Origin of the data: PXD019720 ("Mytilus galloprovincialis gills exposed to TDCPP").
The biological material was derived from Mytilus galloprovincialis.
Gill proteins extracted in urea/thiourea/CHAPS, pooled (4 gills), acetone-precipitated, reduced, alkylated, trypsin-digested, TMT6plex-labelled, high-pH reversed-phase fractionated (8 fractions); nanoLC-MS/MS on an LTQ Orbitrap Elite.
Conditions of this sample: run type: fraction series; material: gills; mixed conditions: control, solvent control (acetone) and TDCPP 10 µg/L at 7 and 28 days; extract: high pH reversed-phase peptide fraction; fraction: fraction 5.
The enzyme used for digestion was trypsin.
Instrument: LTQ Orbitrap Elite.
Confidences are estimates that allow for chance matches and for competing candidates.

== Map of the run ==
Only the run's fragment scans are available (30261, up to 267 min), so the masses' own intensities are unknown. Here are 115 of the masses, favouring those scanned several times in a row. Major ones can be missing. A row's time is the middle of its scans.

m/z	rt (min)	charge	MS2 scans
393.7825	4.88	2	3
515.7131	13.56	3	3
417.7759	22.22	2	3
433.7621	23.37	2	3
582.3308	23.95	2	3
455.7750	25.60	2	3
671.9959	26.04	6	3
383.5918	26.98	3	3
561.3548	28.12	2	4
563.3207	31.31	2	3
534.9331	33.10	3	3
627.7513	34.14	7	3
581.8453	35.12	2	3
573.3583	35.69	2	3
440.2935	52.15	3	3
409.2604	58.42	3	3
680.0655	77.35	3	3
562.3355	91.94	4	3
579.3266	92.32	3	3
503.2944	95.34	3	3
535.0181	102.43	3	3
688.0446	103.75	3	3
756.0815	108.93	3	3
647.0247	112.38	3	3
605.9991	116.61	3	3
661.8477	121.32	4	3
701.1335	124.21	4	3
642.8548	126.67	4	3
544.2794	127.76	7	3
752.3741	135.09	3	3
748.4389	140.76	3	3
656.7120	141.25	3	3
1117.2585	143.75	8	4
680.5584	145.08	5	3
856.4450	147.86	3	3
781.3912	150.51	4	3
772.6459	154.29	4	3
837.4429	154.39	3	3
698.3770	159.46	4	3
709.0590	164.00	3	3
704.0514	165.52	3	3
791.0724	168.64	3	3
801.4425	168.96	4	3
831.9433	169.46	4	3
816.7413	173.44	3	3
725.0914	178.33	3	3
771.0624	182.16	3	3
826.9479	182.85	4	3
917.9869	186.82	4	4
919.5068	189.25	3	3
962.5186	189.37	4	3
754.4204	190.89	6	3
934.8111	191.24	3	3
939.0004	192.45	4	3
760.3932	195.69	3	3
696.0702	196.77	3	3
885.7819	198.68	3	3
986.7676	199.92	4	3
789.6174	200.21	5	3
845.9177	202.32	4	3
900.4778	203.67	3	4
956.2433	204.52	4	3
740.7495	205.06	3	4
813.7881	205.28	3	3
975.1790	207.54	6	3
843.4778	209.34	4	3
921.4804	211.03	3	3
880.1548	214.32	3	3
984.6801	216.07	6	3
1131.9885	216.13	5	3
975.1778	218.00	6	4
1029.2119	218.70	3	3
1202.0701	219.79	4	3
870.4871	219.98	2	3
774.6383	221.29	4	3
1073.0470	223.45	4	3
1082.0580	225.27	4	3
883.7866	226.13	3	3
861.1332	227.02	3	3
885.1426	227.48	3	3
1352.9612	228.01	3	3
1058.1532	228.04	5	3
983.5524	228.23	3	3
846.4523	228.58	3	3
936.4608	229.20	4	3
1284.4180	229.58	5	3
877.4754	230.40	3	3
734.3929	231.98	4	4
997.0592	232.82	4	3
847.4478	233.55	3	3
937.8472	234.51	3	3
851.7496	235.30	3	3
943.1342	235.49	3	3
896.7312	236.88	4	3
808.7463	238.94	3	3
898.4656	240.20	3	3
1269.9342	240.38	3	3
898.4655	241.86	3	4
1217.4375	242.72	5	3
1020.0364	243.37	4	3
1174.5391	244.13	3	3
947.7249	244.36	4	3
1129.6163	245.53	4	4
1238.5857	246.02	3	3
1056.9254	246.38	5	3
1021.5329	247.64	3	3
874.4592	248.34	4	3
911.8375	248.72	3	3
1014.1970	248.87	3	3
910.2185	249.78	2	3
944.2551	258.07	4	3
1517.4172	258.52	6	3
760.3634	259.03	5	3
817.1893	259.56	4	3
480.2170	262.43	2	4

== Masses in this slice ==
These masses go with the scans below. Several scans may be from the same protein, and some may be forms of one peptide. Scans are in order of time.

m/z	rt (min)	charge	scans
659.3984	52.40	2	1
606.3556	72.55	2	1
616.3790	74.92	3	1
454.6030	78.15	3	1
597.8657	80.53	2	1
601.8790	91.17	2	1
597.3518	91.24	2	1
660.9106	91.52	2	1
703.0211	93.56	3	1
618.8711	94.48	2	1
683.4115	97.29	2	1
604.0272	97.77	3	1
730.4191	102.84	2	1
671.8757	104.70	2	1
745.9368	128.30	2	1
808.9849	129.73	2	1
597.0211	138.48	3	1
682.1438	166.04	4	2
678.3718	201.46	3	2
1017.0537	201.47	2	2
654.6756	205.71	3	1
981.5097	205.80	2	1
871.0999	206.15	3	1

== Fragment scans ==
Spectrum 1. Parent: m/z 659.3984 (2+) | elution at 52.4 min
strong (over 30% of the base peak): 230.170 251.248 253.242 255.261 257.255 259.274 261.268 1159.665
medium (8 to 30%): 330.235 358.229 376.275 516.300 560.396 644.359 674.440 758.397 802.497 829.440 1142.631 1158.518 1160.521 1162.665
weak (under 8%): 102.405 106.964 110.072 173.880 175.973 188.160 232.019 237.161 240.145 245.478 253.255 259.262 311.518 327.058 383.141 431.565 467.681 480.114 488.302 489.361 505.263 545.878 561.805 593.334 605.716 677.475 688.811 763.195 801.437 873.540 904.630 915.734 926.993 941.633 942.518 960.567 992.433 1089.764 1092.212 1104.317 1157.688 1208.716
Call: (tmt)-QSAQNAIK(tmt) - 99%
Annotated peaks:
mz,ion
376.275,y1 +K(tmt)
489.361,y2 +I
560.396,y3 +A
674.440,y4 +N
802.497,y5 +Q
873.540,y6 +A
960.567,y7 +S
358.229,b1 +(tmt)-Q
516.300,b3 +SA
644.359,b4 +Q
758.397,b5 +N
829.440,b6 +A
942.518,b7 +I
330.235,a1
488.302,a3
801.437,a6
230.170,intact tag

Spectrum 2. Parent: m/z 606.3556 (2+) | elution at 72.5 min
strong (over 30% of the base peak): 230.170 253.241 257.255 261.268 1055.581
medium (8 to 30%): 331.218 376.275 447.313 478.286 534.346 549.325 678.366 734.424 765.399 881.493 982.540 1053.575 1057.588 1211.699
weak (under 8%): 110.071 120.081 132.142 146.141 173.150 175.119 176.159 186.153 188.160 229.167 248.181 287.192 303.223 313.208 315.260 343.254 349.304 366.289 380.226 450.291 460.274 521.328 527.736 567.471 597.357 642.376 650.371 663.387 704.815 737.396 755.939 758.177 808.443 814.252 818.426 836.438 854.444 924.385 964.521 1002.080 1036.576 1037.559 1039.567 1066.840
Call: (tmt)-TFAESAK(tmt) - 99%
Annotated peaks:
mz,ion
376.275,y1 +K(tmt)
447.313,y2 +A
534.346,y3 +S
663.387,y4 +E
734.424,y5 +A
881.493,y6 +F
331.218,b1 +(tmt)-T
478.286,b2 +F
549.325,b3 +A
678.366,b4 +E
765.399,b5 +S
836.438,b6 +A
460.274,b2-H2O
818.426,b6-H2O
303.223,a1
450.291,a2
521.328,a3
650.371,a4
808.443,a6
1211.699,parent
120.081,imm. F
230.170,intact tag

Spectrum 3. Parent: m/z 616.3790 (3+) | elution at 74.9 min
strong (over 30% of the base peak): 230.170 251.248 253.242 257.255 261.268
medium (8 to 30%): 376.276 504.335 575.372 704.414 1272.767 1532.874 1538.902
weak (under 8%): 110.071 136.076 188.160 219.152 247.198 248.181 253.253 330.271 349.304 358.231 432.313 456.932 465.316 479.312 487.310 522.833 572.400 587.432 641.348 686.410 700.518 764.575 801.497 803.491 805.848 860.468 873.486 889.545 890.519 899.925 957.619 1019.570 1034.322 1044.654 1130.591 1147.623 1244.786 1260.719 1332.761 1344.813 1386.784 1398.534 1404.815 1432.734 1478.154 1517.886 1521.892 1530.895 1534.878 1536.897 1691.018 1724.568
Call: (tmt)-K(tmt)LQESVEAQK(tmt) - 99%
Annotated peaks:
mz,ion
376.276,y1 +K(tmt)
504.335,y2 +Q
575.372,y3 +A
704.414,y4 +E
803.491,y5 +V
890.519,y6 +S
1019.570,y7 +E
1147.623,y8 +Q
1260.719,y9 +L
587.432,b1 +(tmt)-K(tmt)
700.518,b2 +L
957.619,b4 +QE
479.312,b4^2
1044.654,b5 +S
522.833,b5^2
1272.767,b7 +VE
487.310,y2-NH3
686.410,y4-H2O
873.486,y6-NH3
1130.591,y8-NH3
230.170,intact tag

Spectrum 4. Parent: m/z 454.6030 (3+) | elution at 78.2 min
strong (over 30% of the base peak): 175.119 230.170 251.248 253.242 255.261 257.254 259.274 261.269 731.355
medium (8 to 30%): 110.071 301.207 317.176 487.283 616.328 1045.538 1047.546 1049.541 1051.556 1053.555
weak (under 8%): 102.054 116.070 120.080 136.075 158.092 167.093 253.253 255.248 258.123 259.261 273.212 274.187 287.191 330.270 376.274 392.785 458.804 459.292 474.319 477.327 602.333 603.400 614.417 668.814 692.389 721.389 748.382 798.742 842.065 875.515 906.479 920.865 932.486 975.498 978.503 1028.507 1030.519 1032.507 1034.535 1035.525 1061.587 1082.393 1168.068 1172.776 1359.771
Call: (tmt)-AWEDK(tmt)VR - 90%
Annotated peaks:
mz,ion
175.119,y1 +R
274.187,y2 +V
875.515,y5 +EDK(tmt)
1061.587,y6 +W
301.207,b1 +(tmt)-A
487.283,b2 +W
616.328,b3 +E
731.355,b4 +D
158.092,y1-NH3
614.417,y3-NH3
273.212,a1
459.292,a2
102.054,imm. E
230.170,intact tag

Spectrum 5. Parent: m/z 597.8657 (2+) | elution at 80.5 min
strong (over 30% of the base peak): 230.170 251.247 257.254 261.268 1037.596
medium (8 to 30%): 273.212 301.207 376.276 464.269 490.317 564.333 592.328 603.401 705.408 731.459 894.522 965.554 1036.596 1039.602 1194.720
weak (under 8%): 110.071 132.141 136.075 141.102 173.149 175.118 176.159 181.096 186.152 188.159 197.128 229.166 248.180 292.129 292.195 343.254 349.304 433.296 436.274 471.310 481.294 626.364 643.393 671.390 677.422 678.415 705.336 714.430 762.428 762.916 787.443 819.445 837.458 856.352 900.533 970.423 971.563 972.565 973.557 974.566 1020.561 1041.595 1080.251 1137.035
Call: (tmt)-AYQIGGK(tmt) - 99%
Annotated peaks:
mz,ion
376.276,y1 +K(tmt)
433.296,y2 +G
490.317,y3 +G
603.401,y4 +I
731.459,y5 +Q
894.522,y6 +Y
301.207,b1 +(tmt)-A
464.269,b2 +Y
592.328,b3 +Q
705.408,b4 +I
762.428,b5 +G
714.430,y5-NH3
273.212,a1
436.274,a2
564.333,a3
1194.720,parent
136.075,imm. Y
230.170,intact tag

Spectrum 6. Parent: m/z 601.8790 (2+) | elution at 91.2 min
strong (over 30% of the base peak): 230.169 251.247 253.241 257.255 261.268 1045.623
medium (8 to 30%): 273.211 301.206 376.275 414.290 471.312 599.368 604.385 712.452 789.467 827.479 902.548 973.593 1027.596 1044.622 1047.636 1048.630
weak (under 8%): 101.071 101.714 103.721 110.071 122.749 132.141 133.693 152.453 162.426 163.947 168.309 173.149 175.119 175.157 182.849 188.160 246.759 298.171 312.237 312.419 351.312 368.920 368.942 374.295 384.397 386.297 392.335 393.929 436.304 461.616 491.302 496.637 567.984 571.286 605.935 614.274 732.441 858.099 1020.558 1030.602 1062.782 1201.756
Call: (tmt)-AIGQLDK(tmt) - 50% or (tmt)-ALGQLDK(tmt) - 50%
Annotated peaks (first sequence):
mz,ion
376.275,y1 +K(tmt)
491.302,y2 +D
604.385,y3 +L
732.441,y4 +Q
789.467,y5 +G
902.548,y6 +I
301.206,b1 +(tmt)-A
414.290,b2 +I
471.312,b3 +G
599.368,b4 +Q
712.452,b5 +L
827.479,b6 +D
273.211,a1
386.297,a2
101.071,imm. Q
230.169,intact tag

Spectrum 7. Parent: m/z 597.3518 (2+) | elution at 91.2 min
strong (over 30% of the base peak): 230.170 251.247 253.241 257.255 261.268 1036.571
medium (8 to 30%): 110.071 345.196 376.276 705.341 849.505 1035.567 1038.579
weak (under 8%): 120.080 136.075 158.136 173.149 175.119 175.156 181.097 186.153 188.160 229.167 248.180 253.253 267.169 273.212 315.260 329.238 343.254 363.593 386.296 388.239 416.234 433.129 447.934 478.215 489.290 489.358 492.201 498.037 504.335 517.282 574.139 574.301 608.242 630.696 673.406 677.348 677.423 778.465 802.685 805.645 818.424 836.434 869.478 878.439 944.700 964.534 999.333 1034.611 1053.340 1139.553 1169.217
Call: (tmt)-DATGMLK(tmt) - 90%
Annotated peaks:
mz,ion
376.276,y1 +K(tmt)
489.358,y2 +L
677.423,y4 +GM
778.465,y5 +T
849.505,y6 +A
345.196,b1 +(tmt)-D
416.234,b2 +A
517.282,b3 +T
574.301,b4 +G
705.341,b5 +M
818.424,b6 +L
388.239,a2
489.290,a3
677.348,a5
230.170,intact tag

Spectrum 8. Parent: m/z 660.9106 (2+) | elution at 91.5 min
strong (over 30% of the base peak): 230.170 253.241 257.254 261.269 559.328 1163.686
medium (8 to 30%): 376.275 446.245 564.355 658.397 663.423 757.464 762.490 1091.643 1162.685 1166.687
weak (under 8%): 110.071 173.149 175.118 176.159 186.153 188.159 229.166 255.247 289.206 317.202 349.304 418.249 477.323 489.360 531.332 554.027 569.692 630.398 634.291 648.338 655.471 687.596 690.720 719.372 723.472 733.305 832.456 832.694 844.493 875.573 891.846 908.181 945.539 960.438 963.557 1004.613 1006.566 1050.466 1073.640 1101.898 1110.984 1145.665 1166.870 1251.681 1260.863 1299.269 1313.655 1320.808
Call: (tmt)-SELVVSTK(tmt) - 99%
Annotated peaks:
mz,ion
376.275,y1 +K(tmt)
477.323,y2 +T
564.355,y3 +S
663.423,y4 +V
762.490,y5 +V
875.573,y6 +L
1004.613,y7 +E
317.202,b1 +(tmt)-S
446.245,b2 +E
559.328,b3 +L
658.397,b4 +V
757.464,b5 +V
844.493,b6 +S
945.539,b7 +T
289.206,a1
418.249,a2
531.332,a3
630.398,a4
1320.808,parent
230.170,intact tag

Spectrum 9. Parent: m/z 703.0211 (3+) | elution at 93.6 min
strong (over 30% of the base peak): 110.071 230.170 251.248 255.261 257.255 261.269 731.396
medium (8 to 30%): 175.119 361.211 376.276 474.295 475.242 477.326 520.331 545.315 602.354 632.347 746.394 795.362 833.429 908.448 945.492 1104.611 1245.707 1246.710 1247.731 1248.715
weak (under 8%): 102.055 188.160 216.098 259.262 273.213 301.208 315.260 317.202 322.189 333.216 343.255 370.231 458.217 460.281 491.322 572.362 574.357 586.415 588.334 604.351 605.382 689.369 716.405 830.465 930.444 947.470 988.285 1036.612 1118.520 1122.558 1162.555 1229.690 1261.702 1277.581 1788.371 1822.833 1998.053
Call: (tmt)-MIQEVDTNNSGTIHYR - 99%
Annotated peaks:
mz,ion
175.119,y1 +R
475.242,y3 +HY
689.369,y5 +TI
746.394,y6 +G
833.429,y7 +S
947.470,y8 +N
1162.555,y10 +TN
1277.581,y11 +D
361.211,b1 +(tmt)-M
474.295,b2 +I
602.354,b3 +Q
731.396,b4 +E
830.465,b5 +V
945.492,b6 +D
458.217,y3-NH3
930.444,y8-NH3
333.216,a1
574.357,a3
102.055,imm. E
110.071,imm. H
230.170,intact tag

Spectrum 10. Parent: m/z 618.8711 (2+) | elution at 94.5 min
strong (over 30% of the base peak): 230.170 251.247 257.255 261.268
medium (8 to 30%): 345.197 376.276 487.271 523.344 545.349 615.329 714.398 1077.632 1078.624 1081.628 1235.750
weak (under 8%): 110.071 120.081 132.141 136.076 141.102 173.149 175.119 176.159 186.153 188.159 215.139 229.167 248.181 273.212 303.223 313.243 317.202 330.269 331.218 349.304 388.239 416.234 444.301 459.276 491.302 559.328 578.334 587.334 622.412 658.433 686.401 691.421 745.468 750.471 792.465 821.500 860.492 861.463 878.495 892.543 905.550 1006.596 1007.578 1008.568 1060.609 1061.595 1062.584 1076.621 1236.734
Call: (tmt)-DAAQVFK(tmt) - 99%
Annotated peaks:
mz,ion
376.276,y1 +K(tmt)
523.344,y2 +F
622.412,y3 +V
750.471,y4 +Q
821.500,y5 +A
892.543,y6 +A
345.197,b1 +(tmt)-D
416.234,b2 +A
487.271,b3 +A
615.329,b4 +Q
714.398,b5 +V
861.463,b6 +F
317.202,a1
388.239,a2
459.276,a3
587.334,a4
686.401,a5
1236.734,parent
120.081,imm. F
230.170,intact tag

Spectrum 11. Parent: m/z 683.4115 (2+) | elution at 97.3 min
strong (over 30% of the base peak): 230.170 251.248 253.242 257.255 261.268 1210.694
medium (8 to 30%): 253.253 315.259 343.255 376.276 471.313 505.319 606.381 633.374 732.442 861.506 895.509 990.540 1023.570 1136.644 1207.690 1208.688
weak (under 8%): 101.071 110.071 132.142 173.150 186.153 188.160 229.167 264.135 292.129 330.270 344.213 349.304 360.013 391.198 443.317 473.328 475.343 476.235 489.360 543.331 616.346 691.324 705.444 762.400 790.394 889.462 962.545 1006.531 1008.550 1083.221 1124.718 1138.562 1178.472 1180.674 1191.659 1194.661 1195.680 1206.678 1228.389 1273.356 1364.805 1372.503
Call: (tmt)-LQYVQEK(tmt) - 99%
Annotated peaks:
mz,ion
376.276,y1 +K(tmt)
505.319,y2 +E
633.374,y3 +Q
732.442,y4 +V
895.509,y5 +Y
1023.570,y6 +Q
343.255,b1 +(tmt)-L
471.313,b2 +Q
861.506,b5 +YVQ
990.540,b6 +E
616.346,y3-NH3
315.259,a1
443.317,a2
606.381,a3
962.545,a6
391.198,int QYV
101.071,imm. Q
230.170,intact tag

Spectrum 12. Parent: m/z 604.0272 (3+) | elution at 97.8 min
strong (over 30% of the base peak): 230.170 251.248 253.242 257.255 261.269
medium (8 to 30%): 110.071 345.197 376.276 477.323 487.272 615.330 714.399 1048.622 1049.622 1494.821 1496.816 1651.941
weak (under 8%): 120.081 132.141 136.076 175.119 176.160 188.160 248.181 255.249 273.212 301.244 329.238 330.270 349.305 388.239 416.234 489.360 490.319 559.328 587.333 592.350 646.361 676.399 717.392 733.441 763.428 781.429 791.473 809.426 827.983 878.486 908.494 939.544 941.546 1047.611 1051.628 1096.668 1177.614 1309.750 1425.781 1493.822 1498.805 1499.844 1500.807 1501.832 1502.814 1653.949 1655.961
Compared with scan 10, the neutral mass is about 573.33 Da heavier. Recurring here: that scan's b1, b2, b3, b4, b5 and y1. Moved by the same mass: scan 10's y2 to 1096.668 (y5 here).
Call: (tmt)-DAAQVFK(tmt)DTK(tmt) - 90%
Annotated peaks:
mz,ion
376.276,y1 +K(tmt)
477.323,y2 +T
592.350,y3 +D
1096.668,y5 +FK(tmt)
733.441,y9^2
345.197,b1 +(tmt)-D
416.234,b2 +A
487.272,b3 +A
615.330,b4 +Q
714.399,b5 +V
388.239,a2
587.333,a4
120.081,imm. F
230.170,intact tag

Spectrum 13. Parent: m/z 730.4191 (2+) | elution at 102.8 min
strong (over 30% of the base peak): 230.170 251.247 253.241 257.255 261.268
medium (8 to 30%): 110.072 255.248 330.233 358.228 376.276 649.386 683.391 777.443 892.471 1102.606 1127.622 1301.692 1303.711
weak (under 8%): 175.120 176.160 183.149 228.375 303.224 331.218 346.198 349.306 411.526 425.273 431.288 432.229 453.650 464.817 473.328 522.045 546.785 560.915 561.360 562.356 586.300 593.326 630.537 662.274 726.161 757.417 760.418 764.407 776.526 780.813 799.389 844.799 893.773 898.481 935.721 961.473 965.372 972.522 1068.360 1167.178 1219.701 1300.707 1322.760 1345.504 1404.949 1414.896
Call: (tmt)-QPIDQSWK(tmt) - 99%
Annotated peaks:
mz,ion
376.276,y1 +K(tmt)
562.356,y2 +W
649.386,y3 +S
777.443,y4 +Q
892.471,y5 +D
1102.606,y7 +PI
358.228,b1 +(tmt)-Q
683.391,b4 +PID
898.481,b6 +QS
760.418,y4-NH3
330.233,a1
230.170,intact tag

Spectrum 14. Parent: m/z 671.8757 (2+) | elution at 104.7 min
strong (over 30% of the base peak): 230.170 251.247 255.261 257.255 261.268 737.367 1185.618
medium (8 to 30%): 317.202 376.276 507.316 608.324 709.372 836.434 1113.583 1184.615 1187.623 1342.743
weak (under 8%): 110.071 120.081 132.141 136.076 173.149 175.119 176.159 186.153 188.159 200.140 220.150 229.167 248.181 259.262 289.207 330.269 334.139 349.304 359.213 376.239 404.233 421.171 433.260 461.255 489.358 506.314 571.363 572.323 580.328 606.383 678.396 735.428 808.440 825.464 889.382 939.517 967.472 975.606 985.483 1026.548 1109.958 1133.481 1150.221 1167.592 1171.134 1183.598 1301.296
Call: (tmt)-SSGFEVMK(tmt) - 99%
Annotated peaks:
mz,ion
376.276,y1 +K(tmt)
507.316,y2 +M
606.383,y3 +V
735.428,y4 +E
939.517,y6 +GF
1026.548,y7 +S
317.202,b1 +(tmt)-S
404.233,b2 +S
461.255,b3 +G
608.324,b4 +F
737.367,b5 +E
836.434,b6 +V
967.472,b7 +M
359.213,y4-H2O^2
289.207,a1
376.239,a2
433.260,a3
580.328,a4
709.372,a5
808.440,a6
1342.743,parent
334.139,int GFE
421.171,int SGFE
120.081,imm. F
230.170,intact tag

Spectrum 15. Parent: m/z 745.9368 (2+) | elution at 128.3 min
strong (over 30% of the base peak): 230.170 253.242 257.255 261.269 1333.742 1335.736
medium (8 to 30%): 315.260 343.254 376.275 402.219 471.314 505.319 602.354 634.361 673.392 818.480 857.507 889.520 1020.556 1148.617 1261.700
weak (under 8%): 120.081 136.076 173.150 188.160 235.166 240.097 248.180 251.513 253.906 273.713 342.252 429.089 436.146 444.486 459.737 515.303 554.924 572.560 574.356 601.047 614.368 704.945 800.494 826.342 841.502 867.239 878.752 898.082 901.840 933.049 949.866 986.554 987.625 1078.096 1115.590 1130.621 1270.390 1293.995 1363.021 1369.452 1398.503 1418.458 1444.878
Call: (tmt)-LQMAALEEK(tmt) - 99%
Annotated peaks:
mz,ion
376.275,y1 +K(tmt)
505.319,y2 +E
634.361,y3 +E
818.480,y5 +AL
889.520,y6 +A
1020.556,y7 +M
1148.617,y8 +Q
343.254,b1 +(tmt)-L
471.314,b2 +Q
602.354,b3 +M
673.392,b4 +A
857.507,b6 +AL
986.554,b7 +E
1115.590,b8 +E
315.260,a1
574.356,a3
230.170,intact tag

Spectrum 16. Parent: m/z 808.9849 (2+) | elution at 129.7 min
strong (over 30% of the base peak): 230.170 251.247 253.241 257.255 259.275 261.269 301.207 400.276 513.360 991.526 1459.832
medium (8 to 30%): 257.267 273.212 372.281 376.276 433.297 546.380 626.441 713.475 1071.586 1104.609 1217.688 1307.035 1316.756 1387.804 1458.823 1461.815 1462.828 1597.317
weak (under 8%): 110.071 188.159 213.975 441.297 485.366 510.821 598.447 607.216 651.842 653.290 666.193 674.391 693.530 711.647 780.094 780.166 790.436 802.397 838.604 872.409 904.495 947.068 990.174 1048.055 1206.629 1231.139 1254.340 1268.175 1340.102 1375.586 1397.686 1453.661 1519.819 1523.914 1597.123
Call: (tmt)-AVLLSNEDLGK(tmt) - 99%
Annotated peaks:
mz,ion
376.276,y1 +K(tmt)
433.297,y2 +G
546.380,y3 +L
904.495,y6 +NED
991.526,y7 +S
1104.609,y8 +L
1217.688,y9 +L
1316.756,y10 +V
301.207,b1 +(tmt)-A
400.276,b2 +V
513.360,b3 +L
626.441,b4 +L
713.475,b5 +S
1071.586,b8 +NED
273.212,a1
372.281,a2
485.366,a3
598.447,a4
230.170,intact tag

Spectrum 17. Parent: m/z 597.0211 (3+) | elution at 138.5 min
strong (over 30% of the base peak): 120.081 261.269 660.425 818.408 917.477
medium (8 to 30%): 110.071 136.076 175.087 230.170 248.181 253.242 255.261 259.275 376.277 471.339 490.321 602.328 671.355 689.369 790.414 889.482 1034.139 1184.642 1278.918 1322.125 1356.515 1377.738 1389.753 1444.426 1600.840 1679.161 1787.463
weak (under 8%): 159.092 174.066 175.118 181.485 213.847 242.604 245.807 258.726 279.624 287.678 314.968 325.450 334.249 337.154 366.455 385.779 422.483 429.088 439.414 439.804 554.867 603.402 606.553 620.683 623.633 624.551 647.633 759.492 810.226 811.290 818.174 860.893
Call: (tmt)-IDSGSEVIVGINK(tmt) - 99%
Annotated peaks:
mz,ion
376.277,y1 +K(tmt)
490.321,y2 +N
603.402,y3 +I
660.425,y4 +G
759.492,y5 +V
602.328,b4
689.369,b5 +S
818.408,b6 +E
917.477,b7 +V
671.355,b5-H2O
790.414,a6
889.482,a7
230.170,intact tag

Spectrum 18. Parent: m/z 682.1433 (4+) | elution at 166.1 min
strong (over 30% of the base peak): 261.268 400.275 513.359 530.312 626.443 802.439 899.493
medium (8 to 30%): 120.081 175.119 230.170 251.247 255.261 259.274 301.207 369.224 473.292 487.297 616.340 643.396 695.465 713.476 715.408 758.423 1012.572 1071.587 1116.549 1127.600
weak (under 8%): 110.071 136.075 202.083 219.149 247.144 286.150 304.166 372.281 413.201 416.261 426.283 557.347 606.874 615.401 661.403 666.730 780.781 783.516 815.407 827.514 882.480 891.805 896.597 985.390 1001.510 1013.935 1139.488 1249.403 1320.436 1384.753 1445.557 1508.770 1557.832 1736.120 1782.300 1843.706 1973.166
Relative to scan 16, this peptide measures about 1108.59 Da heavier. Recurring here: that scan's b1, b2, b3, b4, b5 and b8.
Call: (tmt)-AVLLSNEDLGK(tmt)DLPSVEALQR - 99%
Annotated peaks:
mz,ion
175.119,y1 +R
416.261,y3 +LQ
487.297,y4 +A
616.340,y5 +E
715.408,y6 +V
802.439,y7 +S
899.493,y8 +P
1012.572,y9 +L
1127.600,y10 +D
301.207,b1 +(tmt)-A
400.275,b2 +V
513.359,b3 +L
626.443,b4 +L
713.476,b5 +S
827.514,b6 +N
1071.587,b8 +ED
286.150,y2-NH3
695.465,b5-H2O
372.281,a2
202.083,int SN
413.201,int DLPS
473.292,int K(tmt)D
530.312,int GK(tmt)D
643.396,int DLGK(tmt)
230.170,intact tag

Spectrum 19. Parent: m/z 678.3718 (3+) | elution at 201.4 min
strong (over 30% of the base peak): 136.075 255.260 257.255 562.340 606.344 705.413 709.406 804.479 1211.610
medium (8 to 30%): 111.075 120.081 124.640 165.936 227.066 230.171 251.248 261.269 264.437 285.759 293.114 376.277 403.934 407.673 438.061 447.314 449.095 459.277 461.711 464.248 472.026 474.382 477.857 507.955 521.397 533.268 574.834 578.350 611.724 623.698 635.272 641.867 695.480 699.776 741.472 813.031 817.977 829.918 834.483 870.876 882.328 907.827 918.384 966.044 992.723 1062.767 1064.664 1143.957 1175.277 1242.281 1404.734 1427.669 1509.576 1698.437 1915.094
Call: (tmt)-GTAFVVYEDIFDAK(tmt) - 99%
Annotated peaks:
mz,ion
376.277,y1 +K(tmt)
447.314,y2 +A
562.340,y3 +D
709.406,y4 +F
459.277,b3 +(tmt)-GTA
606.344,b4 +F
705.413,b5 +V
804.479,b6 +V
1211.610,b9 +YED
578.350,a4
293.114,int YE
120.081,imm. F
136.075,imm. Y
230.171,intact tag

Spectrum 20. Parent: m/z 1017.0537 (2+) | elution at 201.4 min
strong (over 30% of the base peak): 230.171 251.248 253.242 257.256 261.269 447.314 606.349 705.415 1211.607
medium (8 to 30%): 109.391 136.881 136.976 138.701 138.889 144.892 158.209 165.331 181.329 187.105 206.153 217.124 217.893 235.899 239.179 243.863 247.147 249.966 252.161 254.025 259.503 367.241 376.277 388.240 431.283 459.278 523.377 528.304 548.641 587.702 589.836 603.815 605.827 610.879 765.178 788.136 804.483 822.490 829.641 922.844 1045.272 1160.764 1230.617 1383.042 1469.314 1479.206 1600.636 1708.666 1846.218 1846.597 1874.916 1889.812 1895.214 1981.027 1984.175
The same neutral mass as scan 19, in a different charge state and at about the same time. The peaks in common include that scan's b3, b4, b5, b6, b9, y1 and y2.
Call: (tmt)-GTAFVVYEDIFDAK(tmt) - 99%
Annotated peaks:
mz,ion
376.277,y1 +K(tmt)
447.314,y2 +A
822.490,y5 +IFD
388.240,b2 +(tmt)-GT
459.278,b3 +A
606.349,b4 +F
705.415,b5 +V
804.483,b6 +V
1211.607,b9 +YED
431.283,a3
230.171,intact tag

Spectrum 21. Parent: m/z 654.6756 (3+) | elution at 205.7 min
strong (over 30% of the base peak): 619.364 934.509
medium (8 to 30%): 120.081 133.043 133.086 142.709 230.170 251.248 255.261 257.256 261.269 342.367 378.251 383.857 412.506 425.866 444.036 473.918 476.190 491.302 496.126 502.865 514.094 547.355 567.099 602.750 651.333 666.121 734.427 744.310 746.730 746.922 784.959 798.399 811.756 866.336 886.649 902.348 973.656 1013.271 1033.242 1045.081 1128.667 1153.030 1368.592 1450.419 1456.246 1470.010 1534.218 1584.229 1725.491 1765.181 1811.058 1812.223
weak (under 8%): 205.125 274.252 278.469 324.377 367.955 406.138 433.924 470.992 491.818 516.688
Call: (tmt)-LFEISDVMFC(cam)DK(tmt) - 90%
Annotated peaks:
mz,ion
491.302,y2 +DK(tmt)
651.333,y3 +C(cam)
798.399,y4 +F
619.364,b3 +(tmt)-LFE
934.509,b6 +ISD
120.081,imm. F
133.043,imm. C(cam)
230.170,intact tag

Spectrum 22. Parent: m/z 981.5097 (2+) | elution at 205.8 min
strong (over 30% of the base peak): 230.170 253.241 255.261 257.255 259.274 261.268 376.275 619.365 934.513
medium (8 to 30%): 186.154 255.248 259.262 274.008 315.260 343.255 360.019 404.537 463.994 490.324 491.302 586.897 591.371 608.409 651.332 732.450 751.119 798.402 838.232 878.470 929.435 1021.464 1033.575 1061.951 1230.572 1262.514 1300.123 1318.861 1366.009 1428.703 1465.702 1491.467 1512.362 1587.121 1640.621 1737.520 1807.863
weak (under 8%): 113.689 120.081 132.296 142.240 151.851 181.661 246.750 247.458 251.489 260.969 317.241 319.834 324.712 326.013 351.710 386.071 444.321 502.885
Same neutral mass as scan 21, at another charge and at about the same time. Recurring here: scan 21's b3, b6, y2, y3 and y4.
Call: (tmt)-LFEISDVMFC(cam)DK(tmt) - 99%
Annotated peaks:
mz,ion
376.275,y1 +K(tmt)
491.302,y2 +D
651.332,y3 +C(cam)
798.402,y4 +F
929.435,y5 +M
1230.572,y8 +SDV
343.255,b1 +(tmt)-L
490.324,b2 +F
619.365,b3 +E
732.450,b4 +I
934.513,b6 +SD
1033.575,b7 +V
315.260,a1
591.371,a3
120.081,imm. F
230.170,intact tag

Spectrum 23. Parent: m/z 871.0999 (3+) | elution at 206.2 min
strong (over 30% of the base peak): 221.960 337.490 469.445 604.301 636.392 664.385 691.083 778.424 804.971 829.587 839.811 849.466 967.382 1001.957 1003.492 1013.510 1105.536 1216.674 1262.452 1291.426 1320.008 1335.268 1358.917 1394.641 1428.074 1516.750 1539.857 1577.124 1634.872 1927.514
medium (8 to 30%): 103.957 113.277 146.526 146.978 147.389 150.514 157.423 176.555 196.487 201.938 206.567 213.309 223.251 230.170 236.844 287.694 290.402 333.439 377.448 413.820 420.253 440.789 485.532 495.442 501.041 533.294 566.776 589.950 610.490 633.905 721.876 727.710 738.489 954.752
Call: (tmt)-FSSINALSDDDLTNVWENVSR - 90%
Annotated peaks:
mz,ion
604.301,y5
1003.492,y8 +NVW
664.385,b4
778.424,b5 +N
849.466,b6 +A
1394.641,b11
533.294,b3-H2O
636.392,a4
230.170,intact tag

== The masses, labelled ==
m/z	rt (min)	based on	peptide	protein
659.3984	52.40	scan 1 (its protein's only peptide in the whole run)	(tmt)-QSAQNAIK(tmt)	CUG-BP- and ETR3-like factor (A0A8B6HN67) (rests on one peptide)
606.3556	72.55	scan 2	(tmt)-TFAESAK(tmt)	Laminin, gamma 1 (A0A8B6GPC6)
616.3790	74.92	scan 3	(tmt)-K(tmt)LQESVEAQK(tmt)	Spectrin beta (A0A8B6ERW8)
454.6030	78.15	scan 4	(tmt)-AWEDK(tmt)VR	Cilia- and flagella-associated protein 53 (A0A8B6BL13)
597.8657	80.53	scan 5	(tmt)-AYQIGGK(tmt)	Laminin, gamma 1 (A0A8B6GPC6)
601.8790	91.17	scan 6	(tmt)-AIGQLDK(tmt) (I or L uncertain)	Spectrin beta (A0A8B6ERW8)
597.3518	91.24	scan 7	(tmt)-DATGMLK(tmt)	Laminin, gamma 1 (A0A8B6GPC6)
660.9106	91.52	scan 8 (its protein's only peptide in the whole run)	(tmt)-SELVVSTK(tmt)	Uncharacterized protein (A0A8B6HNV5) (rests on one peptide)
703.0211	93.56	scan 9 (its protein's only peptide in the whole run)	(tmt)-MIQEVDTNNSGTIHYR	Allograft inflammatory factor 1 (A0A8B6C981) (rests on one peptide)
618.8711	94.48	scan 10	(tmt)-DAAQVFK(tmt)	Spectrin beta (A0A8B6ERW8)
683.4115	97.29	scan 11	(tmt)-LQYVQEK(tmt)	Cilia- and flagella-associated protein 53 (A0A8B6BL13)
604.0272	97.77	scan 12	(tmt)-DAAQVFK(tmt)DTK(tmt)	Spectrin beta (A0A8B6ERW8)
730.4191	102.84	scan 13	(tmt)-QPIDQSWK(tmt)	methylmalonyl-CoA mutase (A0A8B6HIH7)
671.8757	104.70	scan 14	(tmt)-SSGFEVMK(tmt)	Phenylalanyl-tRNA synthetase beta chain (A0A8B6DZJ3)
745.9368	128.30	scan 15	(tmt)-LQMAALEEK(tmt)	Cilia- and flagella-associated protein 53 (A0A8B6BL13)
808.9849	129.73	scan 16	(tmt)-AVLLSNEDLGK(tmt)	Spectrin beta (A0A8B6ERW8)
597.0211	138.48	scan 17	(tmt)-IDSGSEVIVGINK(tmt)	methylmalonyl-CoA mutase (A0A8B6HIH7)
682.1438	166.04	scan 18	(tmt)-AVLLSNEDLGK(tmt)DLPSVEALQR	Spectrin beta (A0A8B6ERW8)
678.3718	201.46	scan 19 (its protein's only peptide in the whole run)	(tmt)-GTAFVVYEDIFDAK(tmt)	Pre-mRNA branch site protein p14 (A0A8B6CTL2) (rests on one peptide)
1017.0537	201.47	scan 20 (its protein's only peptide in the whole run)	(tmt)-GTAFVVYEDIFDAK(tmt)	Pre-mRNA branch site protein p14 (A0A8B6CTL2) (rests on one peptide)
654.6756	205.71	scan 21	(tmt)-LFEISDVMFC(cam)DK(tmt)	Phenylalanyl-tRNA synthetase beta chain (A0A8B6DZJ3)
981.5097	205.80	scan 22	(tmt)-LFEISDVMFC(cam)DK(tmt)	Phenylalanyl-tRNA synthetase beta chain (A0A8B6DZJ3)
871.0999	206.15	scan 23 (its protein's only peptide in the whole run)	(tmt)-FSSINALSDDDLTNVWENVSR	CCDC81 HU domain-containing protein (A0A8B6FUQ9) (rests on one peptide)

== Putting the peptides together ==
- Scans 2, 5 and 7: 3 peptides of Laminin, gamma 1 (MGAL_10B079776, A0A8B6GPC6). These scans cover residues 1138-1144, 1277-1283 and 1351-1357 of its 1643 residues.
- Scans 3, 6, 10, 12, 16 and 18: 6 peptides of Spectrin beta (MGAL_10B013997, A0A8B6ERW8). These scans cover residues 623-643, 789-795, 1087-1096 and 1233-1242 of its 1383 residues.
- Scans 4, 11 and 15: 3 peptides of Cilia- and flagella-associated protein 53 (MGAL_10B045798, A0A8B6BL13). These scans cover residues 290-296, 380-388 and 417-423 of its 657 residues.
- Scans 13 and 17: 2 peptides of methylmalonyl-CoA mutase (MGAL_10B076692, A0A8B6HIH7). These scans cover residues 31-38 and 474-486 of its 746 residues.
- Scans 14, 21 and 22: 2 peptides of Phenylalanyl-tRNA synthetase beta chain (MGAL_10B012203, A0A8B6DZJ3). These scans cover residues 194-205 and 225-232 of its 309 residues.